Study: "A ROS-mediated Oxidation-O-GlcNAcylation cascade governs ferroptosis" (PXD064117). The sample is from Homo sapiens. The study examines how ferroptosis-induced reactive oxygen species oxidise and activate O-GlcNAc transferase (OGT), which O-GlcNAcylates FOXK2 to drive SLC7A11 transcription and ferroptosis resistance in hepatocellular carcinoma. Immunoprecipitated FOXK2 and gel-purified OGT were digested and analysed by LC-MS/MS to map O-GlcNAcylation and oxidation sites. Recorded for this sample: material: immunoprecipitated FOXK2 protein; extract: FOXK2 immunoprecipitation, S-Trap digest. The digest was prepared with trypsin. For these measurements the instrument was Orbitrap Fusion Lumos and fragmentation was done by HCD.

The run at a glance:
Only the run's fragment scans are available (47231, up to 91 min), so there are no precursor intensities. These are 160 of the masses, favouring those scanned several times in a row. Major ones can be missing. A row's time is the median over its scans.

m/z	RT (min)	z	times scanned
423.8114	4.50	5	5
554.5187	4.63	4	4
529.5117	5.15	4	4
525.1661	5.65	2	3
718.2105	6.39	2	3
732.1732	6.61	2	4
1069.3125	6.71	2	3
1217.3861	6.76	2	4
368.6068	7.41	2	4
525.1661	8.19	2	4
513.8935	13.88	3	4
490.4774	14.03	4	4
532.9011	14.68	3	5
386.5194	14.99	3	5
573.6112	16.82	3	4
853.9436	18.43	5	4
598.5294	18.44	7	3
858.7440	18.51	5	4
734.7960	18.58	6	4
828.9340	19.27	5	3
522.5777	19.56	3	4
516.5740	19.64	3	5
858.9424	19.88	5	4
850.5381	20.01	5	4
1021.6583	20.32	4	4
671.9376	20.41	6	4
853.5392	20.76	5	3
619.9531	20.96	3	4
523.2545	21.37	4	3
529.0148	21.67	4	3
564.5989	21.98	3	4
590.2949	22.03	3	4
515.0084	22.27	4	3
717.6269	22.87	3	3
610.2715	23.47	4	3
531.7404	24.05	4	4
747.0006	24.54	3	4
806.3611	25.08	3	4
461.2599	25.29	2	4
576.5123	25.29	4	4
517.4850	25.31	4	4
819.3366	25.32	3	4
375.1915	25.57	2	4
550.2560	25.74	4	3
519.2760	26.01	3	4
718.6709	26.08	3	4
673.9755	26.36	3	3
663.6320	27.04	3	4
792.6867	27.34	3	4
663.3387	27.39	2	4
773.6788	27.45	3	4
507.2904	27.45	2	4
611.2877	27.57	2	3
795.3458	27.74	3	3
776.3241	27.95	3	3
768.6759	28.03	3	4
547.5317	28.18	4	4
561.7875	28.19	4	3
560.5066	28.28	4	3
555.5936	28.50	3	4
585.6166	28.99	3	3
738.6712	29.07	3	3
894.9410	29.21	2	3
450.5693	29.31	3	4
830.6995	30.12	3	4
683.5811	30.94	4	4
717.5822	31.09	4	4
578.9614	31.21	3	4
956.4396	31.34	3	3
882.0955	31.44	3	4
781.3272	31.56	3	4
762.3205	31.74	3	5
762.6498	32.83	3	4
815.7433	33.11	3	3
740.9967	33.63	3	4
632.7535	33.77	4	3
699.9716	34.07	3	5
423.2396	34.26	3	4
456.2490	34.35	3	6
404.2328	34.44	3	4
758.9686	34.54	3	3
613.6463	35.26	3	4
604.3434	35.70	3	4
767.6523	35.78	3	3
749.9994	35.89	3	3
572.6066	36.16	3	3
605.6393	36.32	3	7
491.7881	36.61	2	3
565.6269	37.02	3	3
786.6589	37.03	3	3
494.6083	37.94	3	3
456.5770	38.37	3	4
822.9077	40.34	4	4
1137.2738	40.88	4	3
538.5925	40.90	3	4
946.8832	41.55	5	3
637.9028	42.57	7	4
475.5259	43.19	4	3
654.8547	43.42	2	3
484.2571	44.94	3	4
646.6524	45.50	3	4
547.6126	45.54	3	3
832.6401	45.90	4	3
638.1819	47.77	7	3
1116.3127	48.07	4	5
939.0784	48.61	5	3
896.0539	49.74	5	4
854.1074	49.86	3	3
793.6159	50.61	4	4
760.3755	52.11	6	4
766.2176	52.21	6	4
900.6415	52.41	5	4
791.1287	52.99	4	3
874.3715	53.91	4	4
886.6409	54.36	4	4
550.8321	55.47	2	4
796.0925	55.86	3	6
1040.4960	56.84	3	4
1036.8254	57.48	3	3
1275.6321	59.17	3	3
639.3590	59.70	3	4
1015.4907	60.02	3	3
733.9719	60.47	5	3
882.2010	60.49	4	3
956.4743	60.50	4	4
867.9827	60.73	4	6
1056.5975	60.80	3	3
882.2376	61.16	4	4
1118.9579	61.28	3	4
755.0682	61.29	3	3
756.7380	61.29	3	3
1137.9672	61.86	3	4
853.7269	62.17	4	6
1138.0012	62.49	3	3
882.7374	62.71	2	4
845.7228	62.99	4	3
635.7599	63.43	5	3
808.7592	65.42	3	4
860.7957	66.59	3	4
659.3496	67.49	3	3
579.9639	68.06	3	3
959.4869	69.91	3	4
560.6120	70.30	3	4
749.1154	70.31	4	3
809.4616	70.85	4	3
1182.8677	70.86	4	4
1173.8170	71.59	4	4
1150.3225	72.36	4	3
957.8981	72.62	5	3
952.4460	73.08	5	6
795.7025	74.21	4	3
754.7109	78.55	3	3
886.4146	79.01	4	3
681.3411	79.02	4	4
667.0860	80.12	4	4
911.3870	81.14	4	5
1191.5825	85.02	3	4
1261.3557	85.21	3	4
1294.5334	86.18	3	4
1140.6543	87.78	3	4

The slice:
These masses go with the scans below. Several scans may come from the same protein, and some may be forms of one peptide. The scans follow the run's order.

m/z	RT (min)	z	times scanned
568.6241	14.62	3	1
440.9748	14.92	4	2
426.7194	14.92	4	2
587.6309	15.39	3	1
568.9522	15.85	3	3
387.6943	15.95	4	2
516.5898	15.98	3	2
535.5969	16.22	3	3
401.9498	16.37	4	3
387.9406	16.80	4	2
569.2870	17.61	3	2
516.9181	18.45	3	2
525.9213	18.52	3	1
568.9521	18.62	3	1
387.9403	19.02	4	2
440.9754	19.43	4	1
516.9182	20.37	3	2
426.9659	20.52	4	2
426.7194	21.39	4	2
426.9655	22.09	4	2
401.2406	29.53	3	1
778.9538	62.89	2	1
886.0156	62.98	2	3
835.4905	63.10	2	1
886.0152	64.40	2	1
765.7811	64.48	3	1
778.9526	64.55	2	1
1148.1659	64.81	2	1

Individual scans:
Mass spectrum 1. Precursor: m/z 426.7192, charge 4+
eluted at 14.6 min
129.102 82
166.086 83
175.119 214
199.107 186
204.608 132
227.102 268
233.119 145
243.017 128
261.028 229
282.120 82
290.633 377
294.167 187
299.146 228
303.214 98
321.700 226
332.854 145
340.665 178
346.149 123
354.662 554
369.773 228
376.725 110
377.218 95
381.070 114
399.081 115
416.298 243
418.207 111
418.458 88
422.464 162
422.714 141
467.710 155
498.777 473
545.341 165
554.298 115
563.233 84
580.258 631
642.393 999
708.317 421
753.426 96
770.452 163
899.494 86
Identified fragments: y5 at 642.393 | b5 at 580.258 | b6(2+) at 354.662 | y8(2+) at 498.777 | b6 at 708.317 | b5(2+) at 290.633 | int. PE at 227.102 | y3 at 416.298 | y5(2+) at 321.700 | y1 at 175.119 | b2 at 294.167 | int. PE-CO at 199.107 | y4 at 545.341 | y6 at 770.452 | parent-NH3(4+) at 422.464 | b8(2+) at 467.710 | y8(3+) at 332.854 | b4(2+) at 233.119 | parent-NH3(4+) isotope at 422.714 | b3(2+) at 204.608 | b6-NH3(2+) at 346.149 | y9-NH3(2+) at 554.298 | y6-H2O(2+) at 376.725 | y2 at 303.214 | y6-NH3 at 753.426 | y6-NH3(2+) at 377.218 | y7 at 899.494 | b5-NH3 at 563.233 | b5-NH3(2+) at 282.120
Candidates:
- RHNGDQPEQPELKR, probability 0.99

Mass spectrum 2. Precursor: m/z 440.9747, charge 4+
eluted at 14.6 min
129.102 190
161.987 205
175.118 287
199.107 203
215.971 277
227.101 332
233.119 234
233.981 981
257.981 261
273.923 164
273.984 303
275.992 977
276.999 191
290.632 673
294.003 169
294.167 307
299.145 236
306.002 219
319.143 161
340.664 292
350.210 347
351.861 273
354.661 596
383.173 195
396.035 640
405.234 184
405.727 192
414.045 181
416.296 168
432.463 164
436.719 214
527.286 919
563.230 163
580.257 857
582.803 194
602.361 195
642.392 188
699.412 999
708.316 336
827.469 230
Compared with scan 1, the neutral mass is about 57.02 Da heavier. The peaks in common include that scan's b2, b4(2+), b5, b5(2+), b6, b6(2+), y1 and y3. Moved by the same mass, divided by the ion's charge: scan 1's y4 to 602.361, y5 to 699.412, y5(2+) to 350.210, y6 to 827.469, y8(2+) to 527.286.
Identified fragments: y5 at 699.412 | y8(2+) at 527.286 | b5 at 580.257 | b5(2+) at 290.632 | b6(2+) at 354.661 | y5(2+) at 350.210 | b6 at 708.316 | int. PE at 227.101 | b2 at 294.167 | y1 at 175.118 | y8(3+) at 351.861 | b4(2+) at 233.119 | y6 at 827.469 | parent-NH3(4+) at 436.719 | int. PE-CO at 199.107 | y4 at 602.361 | y9-NH3(2+) at 582.803 | y6-NH3(2+) at 405.727 | y6-H2O(2+) at 405.234 | y3 at 416.296 | b5-NH3 at 563.230
Candidates:
- RHNGDQPEQPE[+57.0215]LKR, probability 0.75

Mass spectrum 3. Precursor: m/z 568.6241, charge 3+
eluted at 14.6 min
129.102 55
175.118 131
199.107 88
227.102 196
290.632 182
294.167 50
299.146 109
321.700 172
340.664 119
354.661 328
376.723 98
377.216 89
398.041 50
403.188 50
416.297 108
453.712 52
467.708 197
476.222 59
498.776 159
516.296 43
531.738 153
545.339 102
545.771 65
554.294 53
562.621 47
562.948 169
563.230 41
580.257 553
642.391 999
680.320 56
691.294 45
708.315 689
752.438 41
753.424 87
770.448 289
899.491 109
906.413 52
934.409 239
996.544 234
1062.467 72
Same neutral mass as scan 1, at another charge and at about the same time. Shared peaks include that scan's y1, y3, y4, y5, y5(2+), y6, y7 and y8(2+).
Identified fragments: y5 at 642.391 | b6 at 708.315 | b5 at 580.257 | b6(2+) at 354.661 | y6 at 770.448 | b8 at 934.409 | y8 at 996.544 | b8(2+) at 467.708 | int. PE at 227.102 | b5(2+) at 290.632 | y5(2+) at 321.700 | parent-NH3(3+) at 562.948 | y8(2+) at 498.776 | b9(2+) at 531.738 | y1 at 175.118 | y7 at 899.491 | y3 at 416.297 | y4 at 545.339 | y6-H2O(2+) at 376.723 | y6-NH3(2+) at 377.216 | int. PE-CO at 199.107 | y6-NH3 at 753.424 | b9 at 1062.467 | a6 at 680.320 | y9-NH3(2+) at 554.294 | a8 at 906.413 | b2 at 294.167 | b7(2+) at 403.188 | parent-H2O(3+) at 562.621 | b6-NH3 at 691.294 | y6-H2O at 752.438 | b5-NH3 at 563.230
Candidates:
- RHNGDQPEQPELKR, probability 0.99

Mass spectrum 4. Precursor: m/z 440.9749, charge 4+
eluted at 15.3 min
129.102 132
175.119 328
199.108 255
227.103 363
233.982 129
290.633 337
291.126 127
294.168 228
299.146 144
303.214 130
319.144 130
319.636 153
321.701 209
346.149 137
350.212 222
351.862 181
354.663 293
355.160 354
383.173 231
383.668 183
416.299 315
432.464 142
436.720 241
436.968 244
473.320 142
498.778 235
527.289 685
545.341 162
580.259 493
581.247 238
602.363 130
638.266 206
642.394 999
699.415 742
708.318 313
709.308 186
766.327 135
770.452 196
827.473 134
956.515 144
Identified fragments: y5 at 699.415 | y8(2+) at 527.289 | b5 at 580.259 | int. PE at 227.103 | int. QPE at 355.160 | b5(2+) at 290.633 | y1 at 175.119 | y3 at 416.299 | b6 at 708.318 | b6(2+) at 354.663 | int. PE-CO at 199.108 | parent-NH3(4+) isotope at 436.968 | parent-NH3(4+) at 436.720 | b2 at 294.168 | y5(2+) at 350.212 | y8(3+) at 351.862 | y7 at 956.515 | b6-NH3(2+) at 346.149 | y6 at 827.473 | y2 at 303.214 | y4 at 602.363
Candidates:
- RHNGDQPEQPE[+57.0215]LKR, probability 0.35
- RHNGDQPE[+57.0215]QPELKR, probability 0.35

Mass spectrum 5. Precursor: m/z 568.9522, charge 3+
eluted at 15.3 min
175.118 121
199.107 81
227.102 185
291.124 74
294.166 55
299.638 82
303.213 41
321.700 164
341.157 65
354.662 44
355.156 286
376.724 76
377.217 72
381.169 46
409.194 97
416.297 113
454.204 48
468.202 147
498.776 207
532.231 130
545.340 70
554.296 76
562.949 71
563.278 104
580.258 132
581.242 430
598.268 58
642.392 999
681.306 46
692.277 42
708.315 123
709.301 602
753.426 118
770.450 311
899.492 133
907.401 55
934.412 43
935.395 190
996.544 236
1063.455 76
Relative to scan 3, this peptide measures about 0.98 Da heavier. The peaks in common include scan 3's y3, y4, y5, y5(2+), y6, y7, y8 and y8(2+). Shifted by that mass, divided by the ion's charge: scan 3's b5 to 581.242, b5(2+) to 291.124, b6 to 709.301, b6(2+) to 355.156, b8 to 935.395.
Identified fragments: y5 at 642.392 | b6 at 709.301 | b5 at 581.242 | y6 at 770.450 | b6(2+) at 355.156 | y8 at 996.544 | y8(2+) at 498.776 | b8 at 935.395 | int. PE at 227.102 | y5(2+) at 321.700 | b8(2+) at 468.202 | y7 at 899.492 | b9(2+) at 532.231 | y1 at 175.118 | y6-NH3 at 753.426 | y3 at 416.297 | parent-NH3(3+) at 563.278 | b3 at 409.194 | int. PE-CO at 199.107 | y6-H2O(2+) at 376.724 | b9 at 1063.455 | y9-NH3(2+) at 554.296 | b5(2+) at 291.124 | y6-NH3(2+) at 377.217 | parent-H2O(3+) at 562.949 | y4 at 545.340 | b2 at 294.166 | a8 at 907.401 | a6 at 681.306 | b6-NH3 at 692.277 | y2 at 303.213
Candidates:
- RHN[+0.9840]GDQPEQPELKR, probability 0.98

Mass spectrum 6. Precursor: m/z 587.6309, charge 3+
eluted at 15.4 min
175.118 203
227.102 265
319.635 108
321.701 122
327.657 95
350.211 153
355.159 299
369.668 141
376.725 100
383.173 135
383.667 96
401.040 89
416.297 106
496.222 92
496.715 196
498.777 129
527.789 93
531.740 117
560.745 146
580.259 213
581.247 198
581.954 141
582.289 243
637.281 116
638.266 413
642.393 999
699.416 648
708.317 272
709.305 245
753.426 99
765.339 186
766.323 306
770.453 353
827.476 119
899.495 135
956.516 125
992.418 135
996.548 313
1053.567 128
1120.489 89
Identified fragments: nothing assigned
Candidates: no reliable match

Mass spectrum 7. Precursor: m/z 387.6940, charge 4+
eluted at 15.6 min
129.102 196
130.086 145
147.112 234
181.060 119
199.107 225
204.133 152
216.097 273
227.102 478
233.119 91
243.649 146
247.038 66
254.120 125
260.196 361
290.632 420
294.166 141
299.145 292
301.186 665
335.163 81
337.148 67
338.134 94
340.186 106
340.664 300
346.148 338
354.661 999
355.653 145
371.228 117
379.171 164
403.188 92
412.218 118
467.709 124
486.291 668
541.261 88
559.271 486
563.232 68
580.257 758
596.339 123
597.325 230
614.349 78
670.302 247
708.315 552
Relative to scan 1, the neutral mass is about 156.10 Da lighter. Shared peaks include scan 1's b2, b4(2+), b5, b5(2+), b6, b6(2+) and b8(2+). Shifted by that mass, divided by the ion's charge: that scan's y2 to 147.112 (y1 here), y3 to 260.196 (y2 here), y5 to 486.291 (y4 here), y5(2+) to 243.649 (y4(2+) here), y6 to 614.349 (y5 here).
Identified fragments: b6(2+) at 354.661 | b5 at 580.257 | y4 at 486.291 | b6 at 708.315 | int. PE at 227.102 | b5(2+) at 290.632 | y2 at 260.196 | b6-NH3(2+) at 346.148 | y1 at 147.112 | y5-NH3 at 597.325 | int. PE-CO at 199.107 | y1-H2O at 129.102 | y4(2+) at 243.649 | y1-NH3 at 130.086 | b2 at 294.166 | b8(2+) at 467.709 | y5-H2O at 596.339 | y3-H2O at 371.228 | int. PEL at 340.186 | b7(2+) at 403.188 | b4(2+) at 233.119 | y5 at 614.349 | b5-NH3 at 563.232
Candidates:
- RHNGDQPEQPELK, probability 0.99

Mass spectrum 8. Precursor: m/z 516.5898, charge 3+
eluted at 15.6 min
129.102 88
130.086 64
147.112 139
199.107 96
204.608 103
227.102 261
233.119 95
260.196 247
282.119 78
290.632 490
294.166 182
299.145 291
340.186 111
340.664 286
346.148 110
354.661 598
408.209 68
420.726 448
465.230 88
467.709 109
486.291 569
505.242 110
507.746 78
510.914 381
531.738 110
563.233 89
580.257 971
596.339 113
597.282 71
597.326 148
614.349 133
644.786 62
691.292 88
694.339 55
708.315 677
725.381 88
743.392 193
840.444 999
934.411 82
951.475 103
The same neutral mass as scan 7, in a different charge state and at about the same time. The peaks in common include scan 7's b5(2+), b6, b6(2+), b8(2+), y1, y2, y4 and y5.
Identified fragments: y7 at 840.444 | b5 at 580.257 | b6 at 708.315 | b6(2+) at 354.661 | y4 at 486.291 | b5(2+) at 290.632 | y7(2+) at 420.726 | parent-NH3(3+) at 510.914 | int. PE at 227.102 | y2 at 260.196 | y6 at 743.392 | b2 at 294.166 | y5-NH3 at 597.326 | y1 at 147.112 | y5 at 614.349 | y5-H2O at 596.339 | int. PEL at 340.186 | b9(2+) at 531.738 | b6-NH3(2+) at 346.148 | b8(2+) at 467.709 | b3(2+) at 204.608 | y8-NH3 at 951.475 | int. PE-CO at 199.107 | b4(2+) at 233.119 | b5-NH3 at 563.233 | b4 at 465.230 | b6-NH3 at 691.292 | y1-H2O at 129.102 | y6-H2O at 725.381 | b8 at 934.411 | b5-NH3(2+) at 282.119 | b3 at 408.209 | y1-NH3 at 130.086 | b11(2+) at 644.786 | int. PEQPEL at 694.339
Candidates:
- RHNGDQPEQPELK, probability 0.99

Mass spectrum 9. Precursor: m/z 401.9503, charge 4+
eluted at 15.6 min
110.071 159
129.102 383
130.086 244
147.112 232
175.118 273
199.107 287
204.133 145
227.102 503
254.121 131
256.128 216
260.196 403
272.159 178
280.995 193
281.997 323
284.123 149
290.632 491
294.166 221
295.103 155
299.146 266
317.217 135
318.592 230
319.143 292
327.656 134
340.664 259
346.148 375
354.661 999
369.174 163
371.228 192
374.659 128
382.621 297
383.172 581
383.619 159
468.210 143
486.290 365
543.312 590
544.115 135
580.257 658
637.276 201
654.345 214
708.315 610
Identified fragments: nothing assigned
Candidates: no confident match

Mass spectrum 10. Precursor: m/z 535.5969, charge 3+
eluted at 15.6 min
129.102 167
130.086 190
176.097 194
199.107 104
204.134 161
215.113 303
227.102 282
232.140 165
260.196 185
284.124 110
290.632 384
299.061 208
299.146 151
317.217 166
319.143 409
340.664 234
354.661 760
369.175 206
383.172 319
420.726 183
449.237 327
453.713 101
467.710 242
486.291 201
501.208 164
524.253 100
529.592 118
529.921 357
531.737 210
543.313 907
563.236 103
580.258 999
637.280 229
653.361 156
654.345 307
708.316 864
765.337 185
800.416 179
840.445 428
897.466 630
Against scan 8, the neutral mass is about 57.02 Da heavier. Shared peaks include that scan's b5, b5(2+), b6, b6(2+), b8(2+), b9(2+) and y2. Shifted by that mass, divided by the ion's charge: scan 8's y4 to 543.313, y6 to 800.416, y7 to 897.466, y7(2+) to 449.237.
Identified fragments: b5 at 580.258 | y4 at 543.313 | b6 at 708.316 | b6(2+) at 354.661 | y7 at 897.466 | b5(2+) at 290.632 | parent-NH3(3+) at 529.921 | y7(2+) at 449.237 | y5-NH3 at 654.345 | int. PE at 227.102 | b8(2+) at 467.710 | b9(2+) at 531.737 | y1-NH3 at 130.086 | y2 at 260.196 | y6 at 800.416 | y1-H2O at 129.102 | y5-H2O at 653.361 | parent-H2O(3+) at 529.592 | int. PE[+57.0215] at 284.124 | int. PE-CO at 199.107 | b5-NH3 at 563.236
Candidates:
- RHNGDQPEQPE[+57.0215]LK, probability 0.70

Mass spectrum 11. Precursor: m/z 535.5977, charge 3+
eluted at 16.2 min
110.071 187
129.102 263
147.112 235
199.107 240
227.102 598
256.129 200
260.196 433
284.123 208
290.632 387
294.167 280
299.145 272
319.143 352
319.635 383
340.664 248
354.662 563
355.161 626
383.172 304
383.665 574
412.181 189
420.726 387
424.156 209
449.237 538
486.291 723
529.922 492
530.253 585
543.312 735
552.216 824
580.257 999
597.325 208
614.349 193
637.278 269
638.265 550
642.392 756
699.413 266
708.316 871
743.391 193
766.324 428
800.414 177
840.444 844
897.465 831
Compared with scan 8, the neutral mass is about 57.02 Da heavier. Recurring here: scan 8's b5, b5(2+), b6, b6(2+), y1, y2, y4 and y5. Moved by the same mass, divided by the ion's charge: scan 8's y6 to 800.414, y7 to 897.465, y7(2+) to 449.237.
Identified fragments: b5 at 580.257 | b6 at 708.316 | y7 at 897.465 | y4 at 486.291 | int. QPE at 355.161 | int. PE at 227.102 | parent-NH3(3+) isotope at 530.253 | b6(2+) at 354.662 | y7(2+) at 449.237 | parent-NH3(3+) at 529.922 | y2 at 260.196 | b5(2+) at 290.632 | b2 at 294.167 | y1-H2O at 129.102 | int. PE-CO at 199.107 | y1 at 147.112 | int. HNGD at 424.156 | int. PE[+57.0215] at 284.123 | y5-NH3 at 597.325 | int. PE[+57.0215]-CO at 256.129 | y5 at 614.349 | int. QPE[+57.0215] at 412.181 | immonium H at 110.071 | y6 at 800.414
Candidates:
- RHNGDQPE[+57.0215]QPELK, probability 0.70

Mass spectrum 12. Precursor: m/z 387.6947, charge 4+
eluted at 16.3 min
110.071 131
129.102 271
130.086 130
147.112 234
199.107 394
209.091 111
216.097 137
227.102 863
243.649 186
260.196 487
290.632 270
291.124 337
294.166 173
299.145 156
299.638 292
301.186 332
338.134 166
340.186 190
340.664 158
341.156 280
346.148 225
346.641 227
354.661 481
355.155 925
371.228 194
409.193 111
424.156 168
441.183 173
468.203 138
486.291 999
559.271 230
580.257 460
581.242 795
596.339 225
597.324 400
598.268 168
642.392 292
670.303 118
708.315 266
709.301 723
Same neutral mass as scan 8, in a different charge state. Recurring here: scan 8's b2, b5, b5(2+), b6, b6(2+), y1, y2 and y4.
Identified fragments: y4 at 486.291 | y2 at 260.196 | b6(2+) at 354.661 | b5 at 580.257 | y5-NH3 at 597.324 | y1-H2O at 129.102 | b5(2+) at 290.632 | b6 at 708.315 | y1 at 147.112 | y5-H2O at 596.339 | b6-NH3(2+) at 346.148 | y3-H2O at 371.228 | int. PEL at 340.186 | y4(2+) at 243.649 | b2 at 294.166 | int. HNGD at 424.156 | immonium H at 110.071 | y1-NH3 at 130.086
Candidates:
- RHNGDQPEQPELK, probability 0.99

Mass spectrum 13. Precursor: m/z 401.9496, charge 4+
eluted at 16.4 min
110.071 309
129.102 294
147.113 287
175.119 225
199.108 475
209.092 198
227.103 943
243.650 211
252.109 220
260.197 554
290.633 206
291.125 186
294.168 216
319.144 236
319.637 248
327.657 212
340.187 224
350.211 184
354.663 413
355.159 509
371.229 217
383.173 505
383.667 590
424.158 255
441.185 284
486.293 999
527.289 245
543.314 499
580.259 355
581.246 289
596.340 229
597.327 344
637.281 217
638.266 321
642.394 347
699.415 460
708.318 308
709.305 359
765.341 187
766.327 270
Identified fragments: y4 at 486.293 | y2 at 260.197 | int. QPE at 355.159 | b6(2+) at 354.663 | b5 at 580.259 | y5-NH3 at 597.327 | immonium H at 110.071 | b6 at 708.318 | y1-H2O at 129.102 | y1 at 147.113 | int. HNGD at 424.158 | y5-H2O at 596.340 | int. PEL at 340.187 | y3-H2O at 371.229 | b2 at 294.168 | y4(2+) at 243.650 | b5(2+) at 290.633
Candidates:
- RHNGDQPE[+57.0215]QPELK, probability 0.45
- RHNGD[+57.0215]QPEQPELK, probability 0.20
- RH[+57.0215]NGDQPEQPELK, probability 0.05

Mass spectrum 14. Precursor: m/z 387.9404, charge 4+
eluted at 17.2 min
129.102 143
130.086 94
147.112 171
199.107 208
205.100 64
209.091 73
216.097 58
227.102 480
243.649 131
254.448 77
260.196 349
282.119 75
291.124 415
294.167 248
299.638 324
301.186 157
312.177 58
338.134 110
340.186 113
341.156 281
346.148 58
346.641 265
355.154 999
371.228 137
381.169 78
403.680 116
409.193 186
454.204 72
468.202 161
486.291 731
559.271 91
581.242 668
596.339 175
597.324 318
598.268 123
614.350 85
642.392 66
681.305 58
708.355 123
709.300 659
Against scan 12, this peptide measures about 0.98 Da heavier. Shared peaks include scan 12's b2, y1, y2, y4 and y4(2+). Shifted by that mass, divided by the ion's charge: that scan's b5 to 581.242, b5(2+) to 291.124, b6 to 709.300, b6(2+) to 355.154.
Identified fragments: b6(2+) at 355.154 | y4 at 486.291 | b5 at 581.242 | b6 at 709.300 | int. PE at 227.102 | b5(2+) at 291.124 | y2 at 260.196 | y5-NH3 at 597.324 | b6-NH3(2+) at 346.641 | b2 at 294.167 | int. PE-CO at 199.107 | b3 at 409.193 | y5-H2O at 596.339 | y1 at 147.112 | b8(2+) at 468.202 | y1-H2O at 129.102 | y3-H2O at 371.228 | y4(2+) at 243.649 | b7(2+) at 403.680 | int. PEL at 340.186 | y1-NH3 at 130.086 | y5 at 614.350 | b5-H2O(2+) at 282.119 | int. PE-H2O at 209.091 | b3(2+) at 205.100 | b6-H2O(2+) at 346.148 | a6 at 681.305
Candidates:
- RHN[+0.9840]GDQPEQPELK, probability 0.99

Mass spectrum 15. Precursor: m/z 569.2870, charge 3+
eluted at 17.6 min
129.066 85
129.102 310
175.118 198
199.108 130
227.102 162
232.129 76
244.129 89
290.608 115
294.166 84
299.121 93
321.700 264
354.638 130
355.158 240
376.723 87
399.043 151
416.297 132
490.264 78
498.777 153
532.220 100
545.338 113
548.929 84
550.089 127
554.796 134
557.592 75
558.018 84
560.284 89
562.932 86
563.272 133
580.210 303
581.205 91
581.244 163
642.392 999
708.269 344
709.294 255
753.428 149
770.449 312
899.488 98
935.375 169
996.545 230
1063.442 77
Identified fragments: y5 at 642.392 | y6 at 770.449 | y5(2+) at 321.700 | b6 at 709.294 | int. QPE at 355.158 | y8 at 996.545 | y1 at 175.118 | b5 at 581.244 | int. PE at 227.102 | y8(2+) at 498.777 | y6-NH3 at 753.428 | parent-NH3(3+) at 563.272 | y3 at 416.297 | int. PE-CO at 199.108 | y4 at 545.338 | y7 at 899.488 | y6-H2O(2+) at 376.723 | b2 at 294.166 | y8-NH3(2+) at 490.264 | b9 at 1063.442
Candidates:
- RHN[+0.9840]GDQPEQPELKR isolated at M+1, probability 0.90

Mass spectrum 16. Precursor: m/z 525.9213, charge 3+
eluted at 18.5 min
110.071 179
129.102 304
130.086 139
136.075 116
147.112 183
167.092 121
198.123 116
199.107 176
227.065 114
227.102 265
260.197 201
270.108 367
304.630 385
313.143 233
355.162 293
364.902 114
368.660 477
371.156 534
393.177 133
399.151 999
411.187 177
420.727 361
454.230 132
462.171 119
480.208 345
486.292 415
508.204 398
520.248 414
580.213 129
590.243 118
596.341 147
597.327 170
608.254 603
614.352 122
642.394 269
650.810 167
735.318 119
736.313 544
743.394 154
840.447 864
Compared with scan 12, the neutral mass is about 27.99 Da heavier. The peaks in common include scan 12's y1, y2 and y4. Moved by the same mass, divided by the ion's charge: that scan's b5 to 608.254, b5(2+) to 304.630, b6 to 736.313, b6(2+) to 368.660.
Identified fragments: y7 at 840.447 | b5 at 608.254 | b6 at 736.313 | b6(2+) at 368.660 | y4 at 486.292 | parent-NH3(3+) at 520.248 | b5(2+) at 304.630 | y7(2+) at 420.727 | y1-H2O at 129.102 | int. QPE at 355.162 | int. PE at 227.102 | y2 at 260.197 | y1 at 147.112 | immonium H at 110.071 | int. PE-CO at 199.107 | y5-NH3 at 597.327 | y6 at 743.394 | y5-H2O at 596.341 | y1-NH3 at 130.086 | y5 at 614.352 | b5-H2O at 590.243
Candidates:
- [+27.9949]-RHNGDQPEQPELK, probability 0.75

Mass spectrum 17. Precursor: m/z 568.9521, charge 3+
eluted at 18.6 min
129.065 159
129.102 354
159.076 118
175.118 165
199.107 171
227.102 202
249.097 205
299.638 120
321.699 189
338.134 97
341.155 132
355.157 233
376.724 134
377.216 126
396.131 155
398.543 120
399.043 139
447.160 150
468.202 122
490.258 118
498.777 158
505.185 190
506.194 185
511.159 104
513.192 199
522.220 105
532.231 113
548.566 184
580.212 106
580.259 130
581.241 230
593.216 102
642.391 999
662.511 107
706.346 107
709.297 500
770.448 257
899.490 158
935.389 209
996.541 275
The same precursor as scan 5, but 3 min later. The peaks in common include that scan's b9(2+), y1, y5, y5(2+), y6, y7, y8 and y8(2+).
Identified fragments: y5 at 642.391 | b6 at 709.297 | y8 at 996.541 | y6 at 770.448 | b6(2+) at 355.157 | b5 at 581.241 | b8 at 935.389 | int. PE at 227.102 | y5(2+) at 321.699 | int. PE-CO at 199.107 | y1 at 175.118 | y7 at 899.490 | y8(2+) at 498.777 | y6-H2O(2+) at 376.724 | y6-NH3(2+) at 377.216 | b8(2+) at 468.202 | y8-NH3(2+) at 490.258 | b9(2+) at 532.231 | y12(2+) at 706.346
Candidates:
- RHN[+0.9840]GDQPEQPELKR, probability 0.90
- RHNGDQ[+0.9840]PEQPELKR, probability 0.05

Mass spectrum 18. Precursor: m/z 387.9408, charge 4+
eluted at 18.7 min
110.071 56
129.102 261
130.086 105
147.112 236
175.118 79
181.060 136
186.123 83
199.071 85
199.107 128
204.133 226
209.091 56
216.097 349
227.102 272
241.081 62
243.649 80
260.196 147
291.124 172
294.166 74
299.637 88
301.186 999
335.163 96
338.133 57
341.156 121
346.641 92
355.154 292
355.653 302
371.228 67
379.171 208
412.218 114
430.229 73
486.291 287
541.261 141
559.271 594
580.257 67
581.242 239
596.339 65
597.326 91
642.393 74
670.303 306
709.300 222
Same precursor as scan 14, but 2 min later. Recurring here: that scan's b5, b5(2+), b6, b6(2+), y1, y2, y4 and y4(2+).
Identified fragments: b6(2+) at 355.154 | y4 at 486.291 | y1-H2O at 129.102 | b5 at 581.242 | y1 at 147.112 | b6 at 709.300 | b5(2+) at 291.124 | y2 at 260.196 | y1-NH3 at 130.086 | b6-NH3(2+) at 346.641 | y5-NH3 at 597.326 | y4(2+) at 243.649 | b2 at 294.166 | y3-H2O at 371.228 | y5-H2O at 596.339 | immonium H at 110.071
Candidates:
- RHN[+0.9840]GDQPEQPELK, probability 0.95

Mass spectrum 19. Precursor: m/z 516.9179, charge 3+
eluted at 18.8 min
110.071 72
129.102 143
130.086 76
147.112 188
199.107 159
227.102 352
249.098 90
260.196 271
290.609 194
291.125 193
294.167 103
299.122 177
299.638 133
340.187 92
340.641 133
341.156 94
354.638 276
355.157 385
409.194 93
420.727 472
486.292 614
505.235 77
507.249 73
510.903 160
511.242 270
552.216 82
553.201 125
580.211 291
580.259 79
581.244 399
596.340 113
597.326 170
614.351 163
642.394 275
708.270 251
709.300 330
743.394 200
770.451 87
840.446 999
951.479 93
Same neutral mass as scan 14, in a different charge state, but 2 min later. The peaks in common include that scan's b5, b5(2+), b6, b6(2+), y1, y2, y4 and y5.
Identified fragments: y7 at 840.446 | y4 at 486.292 | y7(2+) at 420.727 | b5 at 581.244 | b6(2+) at 355.157 | int. PE at 227.102 | b6 at 709.300 | y2 at 260.196 | parent-NH3(3+) at 511.242 | y6 at 743.394 | b5(2+) at 291.125 | y1 at 147.112 | y5-NH3 at 597.326 | y5 at 614.351 | int. PE-CO at 199.107 | y1-H2O at 129.102 | y5-H2O at 596.340 | b2 at 294.167 | y8-NH3 at 951.479 | b3 at 409.194 | int. PEL at 340.187 | y1-NH3 at 130.086 | immonium H at 110.071
Candidates:
- RHN[+0.9840]GDQPEQPELK, probability 0.99

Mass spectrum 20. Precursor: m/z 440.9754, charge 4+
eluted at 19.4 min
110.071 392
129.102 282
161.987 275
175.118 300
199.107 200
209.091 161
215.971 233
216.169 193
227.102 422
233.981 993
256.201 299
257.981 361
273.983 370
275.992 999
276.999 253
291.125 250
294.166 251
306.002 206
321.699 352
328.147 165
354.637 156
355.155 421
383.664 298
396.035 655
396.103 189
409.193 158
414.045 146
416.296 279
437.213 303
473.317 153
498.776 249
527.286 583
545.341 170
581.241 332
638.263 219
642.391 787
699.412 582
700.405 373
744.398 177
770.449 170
Identified fragments: y5 at 642.391 | y8(2+) at 527.286 | immonium H at 110.071 | y5(2+) at 321.699 | y1 at 175.118 | y3 at 416.296 | b2 at 294.166 | y4 at 545.341 | y6 at 770.449
Candidates:
- RHNGDQPE[+57.0215]QPELKR, probability 0.50
- RHNGD[+57.0215]QPEQPELKR, probability 0.20

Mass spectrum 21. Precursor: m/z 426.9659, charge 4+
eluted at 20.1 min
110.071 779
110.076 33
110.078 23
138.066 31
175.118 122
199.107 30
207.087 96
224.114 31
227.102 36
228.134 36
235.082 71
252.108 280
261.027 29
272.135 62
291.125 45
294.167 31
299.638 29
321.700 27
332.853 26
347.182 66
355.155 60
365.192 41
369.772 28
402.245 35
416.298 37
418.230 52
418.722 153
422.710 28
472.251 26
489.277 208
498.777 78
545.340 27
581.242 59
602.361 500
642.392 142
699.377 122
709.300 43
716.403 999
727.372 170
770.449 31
The same neutral mass as scan 17, in a different charge state, but 2 min later. Shared peaks include that scan's b5, b6, b6(2+), y1, y5, y5(2+), y6 and y8(2+).
Identified fragments: immonium H at 110.071 | y5 at 642.392 | y1 at 175.118 | y8(2+) at 498.777 | b6(2+) at 355.155 | b5 at 581.242 | b5(2+) at 291.125 | b6 at 709.300 | y3 at 416.298 | b2 at 294.167 | y6 at 770.449 | parent-NH3(4+) at 422.710 | y4 at 545.340 | y5(2+) at 321.700 | y8(3+) at 332.853
Candidates:
- RHN[+0.9840]GDQPEQPELKR, probability 0.95

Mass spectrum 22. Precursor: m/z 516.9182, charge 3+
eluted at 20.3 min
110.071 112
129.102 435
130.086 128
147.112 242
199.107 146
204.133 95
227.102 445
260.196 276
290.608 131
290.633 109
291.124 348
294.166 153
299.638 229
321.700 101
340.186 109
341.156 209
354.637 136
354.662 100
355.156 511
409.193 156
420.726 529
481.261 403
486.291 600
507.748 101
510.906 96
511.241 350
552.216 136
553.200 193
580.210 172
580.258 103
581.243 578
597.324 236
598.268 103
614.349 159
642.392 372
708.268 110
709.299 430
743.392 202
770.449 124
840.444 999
Same neutral mass as scan 14, at another charge, but 3 min later. The peaks in common include scan 14's b5, b5(2+), b6, b6(2+), y1, y2, y4 and y5.
Identified fragments: y7 at 840.444 | y4 at 486.291 | b5 at 581.243 | y7(2+) at 420.726 | b6(2+) at 355.156 | int. PE at 227.102 | y1-H2O at 129.102 | b6 at 709.299 | parent-NH3(3+) at 511.241 | b5(2+) at 291.124 | y2 at 260.196 | y1 at 147.112 | y5-NH3 at 597.324 | y6 at 743.392 | y5 at 614.349 | b3 at 409.193 | b2 at 294.166 | int. PE-CO at 199.107 | y1-NH3 at 130.086 | immonium H at 110.071 | int. PEL at 340.186
Candidates:
- RHN[+0.9840]GDQPEQPELK, probability 0.99

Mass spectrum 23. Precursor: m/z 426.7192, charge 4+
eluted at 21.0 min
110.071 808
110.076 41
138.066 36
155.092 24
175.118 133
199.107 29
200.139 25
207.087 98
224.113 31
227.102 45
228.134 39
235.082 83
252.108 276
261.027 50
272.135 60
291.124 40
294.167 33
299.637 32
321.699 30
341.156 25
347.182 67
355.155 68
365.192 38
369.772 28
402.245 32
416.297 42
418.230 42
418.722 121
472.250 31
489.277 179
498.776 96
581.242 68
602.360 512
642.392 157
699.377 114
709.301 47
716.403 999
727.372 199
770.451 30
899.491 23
The same precursor as scan 1, but 6 min later. Recurring here: that scan's b2, y1, y3, y5, y5(2+), y6, y7 and y8(2+).
Identified fragments: immonium H at 110.071 | y5 at 642.392 | y1 at 175.118 | y8(2+) at 498.776 | y3 at 416.297 | b2 at 294.167 | b4-H2O(2+) at 224.113 | y5(2+) at 321.699 | y6 at 770.451 | y3-NH3(2+) at 200.139 | y7 at 899.491
Candidates:
- RHNGDQPEQPELKR, probability 0.99
Likely also present: HNLSLNR/2 at m/z 427.24, with b2 at 252.108 | b3 at 365.192 | y3 at 402.245 | y4 at 489.277 | y5 at 602.360 | y6 at 716.403

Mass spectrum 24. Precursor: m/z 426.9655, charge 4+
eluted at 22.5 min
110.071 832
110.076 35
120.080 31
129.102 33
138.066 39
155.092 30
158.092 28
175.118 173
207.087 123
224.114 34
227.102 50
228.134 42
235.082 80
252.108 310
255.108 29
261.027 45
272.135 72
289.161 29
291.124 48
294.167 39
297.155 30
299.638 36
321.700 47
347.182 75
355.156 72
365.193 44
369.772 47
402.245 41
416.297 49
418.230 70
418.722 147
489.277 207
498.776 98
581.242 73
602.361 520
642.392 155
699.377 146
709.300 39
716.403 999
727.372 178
The same neutral mass as scan 17, at another charge, but 4 min later. Shared peaks include scan 17's b5, b6, b6(2+), y1, y5, y5(2+) and y8(2+).
Identified fragments: immonium H at 110.071 | y1 at 175.118 | y5 at 642.392 | y8(2+) at 498.776 | b5 at 581.242 | b6(2+) at 355.156 | y3 at 416.297 | b5(2+) at 291.124 | y5(2+) at 321.700 | b6 at 709.300 | b2 at 294.167 | y1-NH3 at 158.092
Candidates:
- RHN[+0.9840]GDQPEQPELKR, probability 0.80

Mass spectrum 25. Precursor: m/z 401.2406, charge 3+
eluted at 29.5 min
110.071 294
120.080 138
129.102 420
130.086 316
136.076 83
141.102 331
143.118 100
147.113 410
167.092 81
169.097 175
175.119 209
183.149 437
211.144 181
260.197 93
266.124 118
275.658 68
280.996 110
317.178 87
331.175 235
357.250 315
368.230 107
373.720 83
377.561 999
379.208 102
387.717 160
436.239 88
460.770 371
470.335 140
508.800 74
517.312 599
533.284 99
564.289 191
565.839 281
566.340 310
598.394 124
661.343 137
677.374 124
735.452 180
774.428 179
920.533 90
Identified fragments: y10(3+) at 377.561 | y9(2+) at 517.312 | int. PL-CO at 183.149 | y1-H2O at 129.102 | y1 at 147.113 | y8(2+) at 460.770 | a2 at 141.102 | y1-NH3 at 130.086 | y3 at 357.250 | y10(2+) isotope at 566.340 | immonium H at 110.071 | y10(2+) at 565.839 | int. PL at 211.144 | y6 at 735.452 | b2 at 169.097 | y4 at 470.335 | int. PLGQHQ at 661.343 | y5 at 598.394 | int. QH at 266.124 | y6(2+) at 368.230 | int. HQL at 379.208 | int. PLGQH at 533.284 | y2 at 260.197 | y8 at 920.533 | y9-NH3(2+) at 508.800
Candidates:
- APLGQHQLPIK, probability 0.99

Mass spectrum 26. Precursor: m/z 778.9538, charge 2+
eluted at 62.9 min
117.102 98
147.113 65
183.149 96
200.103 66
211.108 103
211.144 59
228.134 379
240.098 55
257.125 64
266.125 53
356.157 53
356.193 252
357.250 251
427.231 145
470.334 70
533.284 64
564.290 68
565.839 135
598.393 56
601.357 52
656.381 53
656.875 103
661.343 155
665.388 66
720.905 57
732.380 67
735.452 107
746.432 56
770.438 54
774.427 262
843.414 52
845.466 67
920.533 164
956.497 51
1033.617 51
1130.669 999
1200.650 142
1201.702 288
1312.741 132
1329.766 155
Against scan 25, the neutral mass is about 355.19 Da heavier. The peaks in common include that scan's y1, y3, y4, y5, y6, y8 and y10(2+).
Identified fragments: y10 at 1130.669 | b2 at 228.134 | y11 at 1201.702 | b3 at 356.193 | y3 at 357.250 | y8 at 920.533 | y12 at 1329.766 | int. PLGQHQ at 661.343 | b4 at 427.231 | b11 at 1200.650 | y10(2+) at 565.839 | y12-NH3 at 1312.741 | y6 at 735.452 | y12-NH3(2+) at 656.875 | b2-NH3 at 211.108 | int. PL-CO at 183.149 | y4 at 470.334 | y12(2+) at 665.388 | int. QA at 200.103 | y1 at 147.113 | int. QQ at 257.125 | int. PLGQH at 533.284 | int. PL at 211.144 | y13-NH3(2+) at 720.905 | y5 at 598.393 | parent-NH3(2+) at 770.438 | int. QH at 266.125 | y11(2+) at 601.357 | y9 at 1033.617
Candidates:
- VQQAPLGQHQLPIK, probability 0.90

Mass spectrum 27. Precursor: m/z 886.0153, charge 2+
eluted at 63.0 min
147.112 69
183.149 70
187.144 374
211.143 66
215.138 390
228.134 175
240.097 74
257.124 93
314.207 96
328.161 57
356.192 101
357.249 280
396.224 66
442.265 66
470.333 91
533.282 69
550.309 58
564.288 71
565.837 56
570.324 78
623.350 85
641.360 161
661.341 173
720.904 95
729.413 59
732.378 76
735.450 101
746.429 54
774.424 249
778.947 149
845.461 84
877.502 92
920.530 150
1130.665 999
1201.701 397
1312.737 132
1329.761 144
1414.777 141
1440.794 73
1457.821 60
Compared with scan 26, the neutral mass is about 214.12 Da heavier. The peaks in common include that scan's y3, y4, y6, y8, y10, y10(2+), y11 and y12. Moved by the same mass: scan 26's b2 to 442.265 (b4 here), b3 to 570.324 (b5 here), b4 to 641.360 (b6 here), b11 to 1414.777 (b13 here).
Identified fragments: y10 at 1130.665 | y11 at 1201.701 | b2 at 215.138 | a2 at 187.144 | y3 at 357.249 | int. VQ at 228.134 | int. PLGQHQ at 661.341 | b6 at 641.360 | y8 at 920.530 | y14(2+) at 778.947 | y12 at 1329.761 | b13 at 1414.777 | y12-NH3 at 1312.737 | int. VQQ at 356.192 | y6 at 735.450 | b3 at 314.207 | y13-NH3(2+) at 720.904 | int. QQ at 257.124 | parent-NH3(2+) at 877.502 | y4 at 470.333 | b6-H2O at 623.350 | b5 at 570.324 | y13-NH3 at 1440.794 | int. PL-CO at 183.149 | y1 at 147.112 | int. PLGQH at 533.282 | int. PL at 211.143 | int. PLGQ at 396.224 | b4 at 442.265 | y13 at 1457.821 | y13(2+) at 729.413 | int. QQA at 328.161 | y10(2+) at 565.837
Candidates:
- TIVQQAPLGQHQLPIK, probability 0.99

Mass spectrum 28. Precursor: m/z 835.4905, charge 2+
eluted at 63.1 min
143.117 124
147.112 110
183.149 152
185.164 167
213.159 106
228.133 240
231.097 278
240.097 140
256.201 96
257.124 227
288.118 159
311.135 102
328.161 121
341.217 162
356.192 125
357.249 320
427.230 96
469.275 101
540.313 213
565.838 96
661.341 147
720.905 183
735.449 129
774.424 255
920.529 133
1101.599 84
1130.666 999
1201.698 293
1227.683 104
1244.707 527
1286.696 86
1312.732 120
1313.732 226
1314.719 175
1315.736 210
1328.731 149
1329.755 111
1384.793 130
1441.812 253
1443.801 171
Compared with scan 27, this peptide measures about 101.05 Da lighter. Recurring here: scan 27's y1, y3, y6, y8, y10, y10(2+), y11 and y12. Shifted by that mass: that scan's b3 to 213.159 (b2 here), b4 to 341.217 (b3 here), b5 to 469.275 (b4 here), b6 to 540.313 (b5 here), b13 to 1313.732 (b12 here).
Identified fragments: y10 at 1130.666 | y3 at 357.249 | y11 at 1201.698 | int. VQ at 228.133 | int. QQ at 257.124 | b12 at 1313.732 | b5 at 540.313 | y13-NH3(2+) at 720.905 | a2 at 185.164 | b3 at 341.217 | int. PLGQHQ at 661.341 | y8 at 920.529 | y6 at 735.449 | int. VQQ at 356.192 | int. QQA at 328.161 | y12-NH3 at 1312.732 | y12 at 1329.755 | y1 at 147.112 | b2 at 213.159 | b4 at 469.275 | int. VQQA at 427.230 | y10(2+) at 565.838
Candidates:
- IVQQAPLGQHQLPIK, probability 0.99

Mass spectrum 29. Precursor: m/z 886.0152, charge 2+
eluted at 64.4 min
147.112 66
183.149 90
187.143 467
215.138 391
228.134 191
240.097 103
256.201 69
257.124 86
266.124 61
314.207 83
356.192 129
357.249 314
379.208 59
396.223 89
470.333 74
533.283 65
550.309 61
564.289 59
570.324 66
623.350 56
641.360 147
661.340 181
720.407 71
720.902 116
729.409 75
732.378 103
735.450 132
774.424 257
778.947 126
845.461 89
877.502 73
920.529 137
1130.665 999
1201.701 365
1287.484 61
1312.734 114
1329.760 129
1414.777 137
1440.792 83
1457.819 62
Same precursor as scan 27. Shared peaks include scan 27's y6, y8, y10, y11, y12, y13, y13(2+) and y14(2+).
Identified fragments: y10 at 1130.665 | a2 at 187.143 | b2 at 215.138 | y11 at 1201.701 | y3 at 357.249 | int. VQ at 228.134 | int. PLGQHQ at 661.340 | b6 at 641.360 | b13 at 1414.777 | y8 at 920.529 | y6 at 735.450 | y12 at 1329.760 | int. VQQ at 356.192 | y14(2+) at 778.947 | y13-NH3(2+) at 720.902 | y12-NH3 at 1312.734 | int. PLGQ at 396.223 | int. QQ at 257.124 | b3 at 314.207 | y13-NH3 at 1440.792 | y13(2+) at 729.409 | y4 at 470.333 | parent-NH3(2+) at 877.502 | b7-H2O at 720.407 | b5 at 570.324 | y1 at 147.112 | int. PLGQH at 533.283 | y13 at 1457.819 | int. QH at 266.124 | int. HQL at 379.208 | b6-H2O at 623.350
Candidates:
- TIVQQAPLGQHQLPIK, probability 0.99

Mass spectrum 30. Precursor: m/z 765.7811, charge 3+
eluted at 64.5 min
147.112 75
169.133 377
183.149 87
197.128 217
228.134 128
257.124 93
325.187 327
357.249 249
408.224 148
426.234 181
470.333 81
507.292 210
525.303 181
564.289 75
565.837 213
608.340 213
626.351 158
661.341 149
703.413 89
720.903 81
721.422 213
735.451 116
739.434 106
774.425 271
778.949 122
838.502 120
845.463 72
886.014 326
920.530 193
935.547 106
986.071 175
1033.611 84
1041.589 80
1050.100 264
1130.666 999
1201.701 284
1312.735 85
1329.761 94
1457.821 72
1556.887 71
Compared with scan 27, this peptide measures about 524.31 Da heavier. The peaks in common include scan 27's y6, y8, y10, y10(2+), y11, y12, y13 and y14(2+). Shifted by that mass: scan 27's b2 to 739.434 (b7 here), b3 to 838.502 (b8 here).
Identified fragments: y10 at 1130.666 | a2 at 169.133 | b3 at 325.187 | y16(2+) at 886.014 | y11 at 1201.701 | y19(2+) at 1050.100 | y3 at 357.249 | b2 at 197.128 | b6-H2O at 608.340 | b7-H2O at 721.422 | y10(2+) at 565.837 | b5-H2O at 507.292 | y8 at 920.530 | b5 at 525.303 | b4 at 426.234 | y18(2+) at 986.071 | b6 at 626.351 | int. PLGQHQ at 661.341 | b4-H2O at 408.224 | int. VQ at 228.134 | y14(2+) at 778.949 | b8 at 838.502 | y6 at 735.451 | b7 at 739.434 | y17(2+) at 935.547 | y12 at 1329.761 | int. QQ at 257.124 | y12-NH3 at 1312.735 | y9 at 1033.611 | y4 at 470.333 | y13-NH3(2+) at 720.903 | y19-NH3(2+) at 1041.589 | y1 at 147.112 | y13 at 1457.821 | y14 at 1556.887
Candidates:
- PVQTVTIVQQAPLGQHQLPIK, probability 0.99

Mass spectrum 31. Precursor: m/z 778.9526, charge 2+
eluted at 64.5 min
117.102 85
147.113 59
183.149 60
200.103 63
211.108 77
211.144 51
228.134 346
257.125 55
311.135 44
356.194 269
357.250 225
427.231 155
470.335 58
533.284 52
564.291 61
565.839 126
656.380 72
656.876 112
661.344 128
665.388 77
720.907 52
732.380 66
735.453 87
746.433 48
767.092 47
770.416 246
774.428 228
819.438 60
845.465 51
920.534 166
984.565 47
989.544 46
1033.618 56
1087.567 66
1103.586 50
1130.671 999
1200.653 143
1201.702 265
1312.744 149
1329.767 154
Same precursor as scan 26, but 2 min later. Recurring here: that scan's y6, y8, y9, y10, y10(2+), y11, y12 and y12(2+).
Identified fragments: y10 at 1130.671 | b2 at 228.134 | b3 at 356.194 | y11 at 1201.702 | y3 at 357.250 | y8 at 920.534 | b4 at 427.231 | y12 at 1329.767 | y12-NH3 at 1312.744 | b11 at 1200.653 | int. PLGQHQ at 661.344 | y10(2+) at 565.839 | y12-NH3(2+) at 656.876 | y6 at 735.453 | b2-NH3 at 211.108 | y12(2+) at 665.388 | b10 at 1087.567 | int. QA at 200.103 | int. PL-CO at 183.149 | y1 at 147.113 | y4 at 470.335 | y9 at 1033.618 | int. QQ at 257.125 | y13-NH3(2+) at 720.907 | int. PLGQH at 533.284 | int. PL at 211.144
Candidates:
- VQQAPLGQHQLPIK, probability 0.99

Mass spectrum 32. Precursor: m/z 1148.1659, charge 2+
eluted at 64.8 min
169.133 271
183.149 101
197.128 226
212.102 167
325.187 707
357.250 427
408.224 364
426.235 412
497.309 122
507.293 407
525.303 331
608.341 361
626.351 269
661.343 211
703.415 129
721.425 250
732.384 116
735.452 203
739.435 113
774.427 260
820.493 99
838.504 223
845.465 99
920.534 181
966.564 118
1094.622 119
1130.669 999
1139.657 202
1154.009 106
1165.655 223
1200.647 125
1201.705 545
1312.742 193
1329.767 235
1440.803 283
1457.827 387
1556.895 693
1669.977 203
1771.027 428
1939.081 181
The same neutral mass as scan 30, in a different charge state and at about the same time. Recurring here: scan 30's y3, y6, y8, y10, y11, y12, y13 and y14.
Identified fragments: y10 at 1130.669 | b3 at 325.187 | y14 at 1556.895 | y11 at 1201.705 | y16 at 1771.027 | y3 at 357.250 | b4 at 426.235 | b5-H2O at 507.293 | y13 at 1457.827 | b4-H2O at 408.224 | b6-H2O at 608.341 | b5 at 525.303 | y13-NH3 at 1440.803 | a2 at 169.133 | b6 at 626.351 | b7-H2O at 721.425 | y12 at 1329.767 | b2 at 197.128 | b11 at 1165.655 | b8 at 838.504 | int. PLGQHQ at 661.343 | y6 at 735.452 | y15 at 1669.977 | parent-NH3(2+) at 1139.657 | y12-NH3 at 1312.742 | y8 at 920.534 | b18 at 1939.081 | a5 at 497.309 | b10 at 1094.622 | b9 at 966.564 | b7 at 739.435 | b8-H2O at 820.493
Candidates:
- PVQTVTIVQQAPLGQHQLPIK, probability 0.99

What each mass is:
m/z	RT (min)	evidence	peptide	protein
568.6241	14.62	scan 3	RHNGDQPEQPELKR	FOXK2
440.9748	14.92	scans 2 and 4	RHNGDQPEQPE[+57.0215]LKR (uncertain)	FOXK2, if the peptide is right
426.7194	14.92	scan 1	RHNGDQPEQPELKR	FOXK2
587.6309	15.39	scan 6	not assigned	-
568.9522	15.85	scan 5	RHN[+0.9840]GDQPEQPELKR	FOXK2
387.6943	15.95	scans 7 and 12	RHNGDQPEQPELK	FOXK2
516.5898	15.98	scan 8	RHNGDQPEQPELK	FOXK2
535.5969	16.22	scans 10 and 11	RHNGDQPE[+57.0215]QPELK (uncertain)	FOXK2, if the peptide is right
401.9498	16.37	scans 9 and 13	RHNGDQPE[+57.0215]QPELK (only a guess)	FOXK2, if the peptide is right
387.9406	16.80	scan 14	RHN[+0.9840]GDQPEQPELK	FOXK2
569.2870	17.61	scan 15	RHN[+0.9840]GDQPEQPELKR isolated at M+1	FOXK2
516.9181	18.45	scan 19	RHN[+0.9840]GDQPEQPELK	FOXK2
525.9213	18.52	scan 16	[+27.9949]-RHNGDQPEQPELK (uncertain)	FOXK2, if the peptide is right
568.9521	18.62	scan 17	RHN[+0.9840]GDQPEQPELKR (site uncertain)	FOXK2
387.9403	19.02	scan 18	RHN[+0.9840]GDQPEQPELK	FOXK2
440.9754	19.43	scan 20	RHNGDQPE[+57.0215]QPELKR (only a guess)	FOXK2, if the peptide is right
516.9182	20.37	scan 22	RHN[+0.9840]GDQPEQPELK	FOXK2
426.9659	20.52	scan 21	RHN[+0.9840]GDQPEQPELKR	FOXK2
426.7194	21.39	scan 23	RHNGDQPEQPELKR	FOXK2
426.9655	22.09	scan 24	RHN[+0.9840]GDQPEQPELKR (uncertain)	FOXK2, if the peptide is right
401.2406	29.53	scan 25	APLGQHQLPIK	FOXK2
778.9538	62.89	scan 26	VQQAPLGQHQLPIK	FOXK2
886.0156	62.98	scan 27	TIVQQAPLGQHQLPIK	FOXK2
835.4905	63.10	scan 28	IVQQAPLGQHQLPIK	FOXK2
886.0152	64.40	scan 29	TIVQQAPLGQHQLPIK	FOXK2
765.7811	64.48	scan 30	PVQTVTIVQQAPLGQHQLPIK	FOXK2
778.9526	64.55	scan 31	VQQAPLGQHQLPIK	FOXK2
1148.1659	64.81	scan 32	PVQTVTIVQQAPLGQHQLPIK	FOXK2

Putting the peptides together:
- Scans 1, 3, 5, 7, 8, 12, 14, 15, 17, 18, 19, 21, 22, 23, 25, 26, 27, 28, 29, 30, 31 and 32: 7 peptides of Forkhead box protein K2 (FOXK2, Q01167). These scans cover residues 553-573 and 618-631 of its 660 residues. Scans 2, 4, 10, 11, 13, 16, 20 and 24 may belong here too.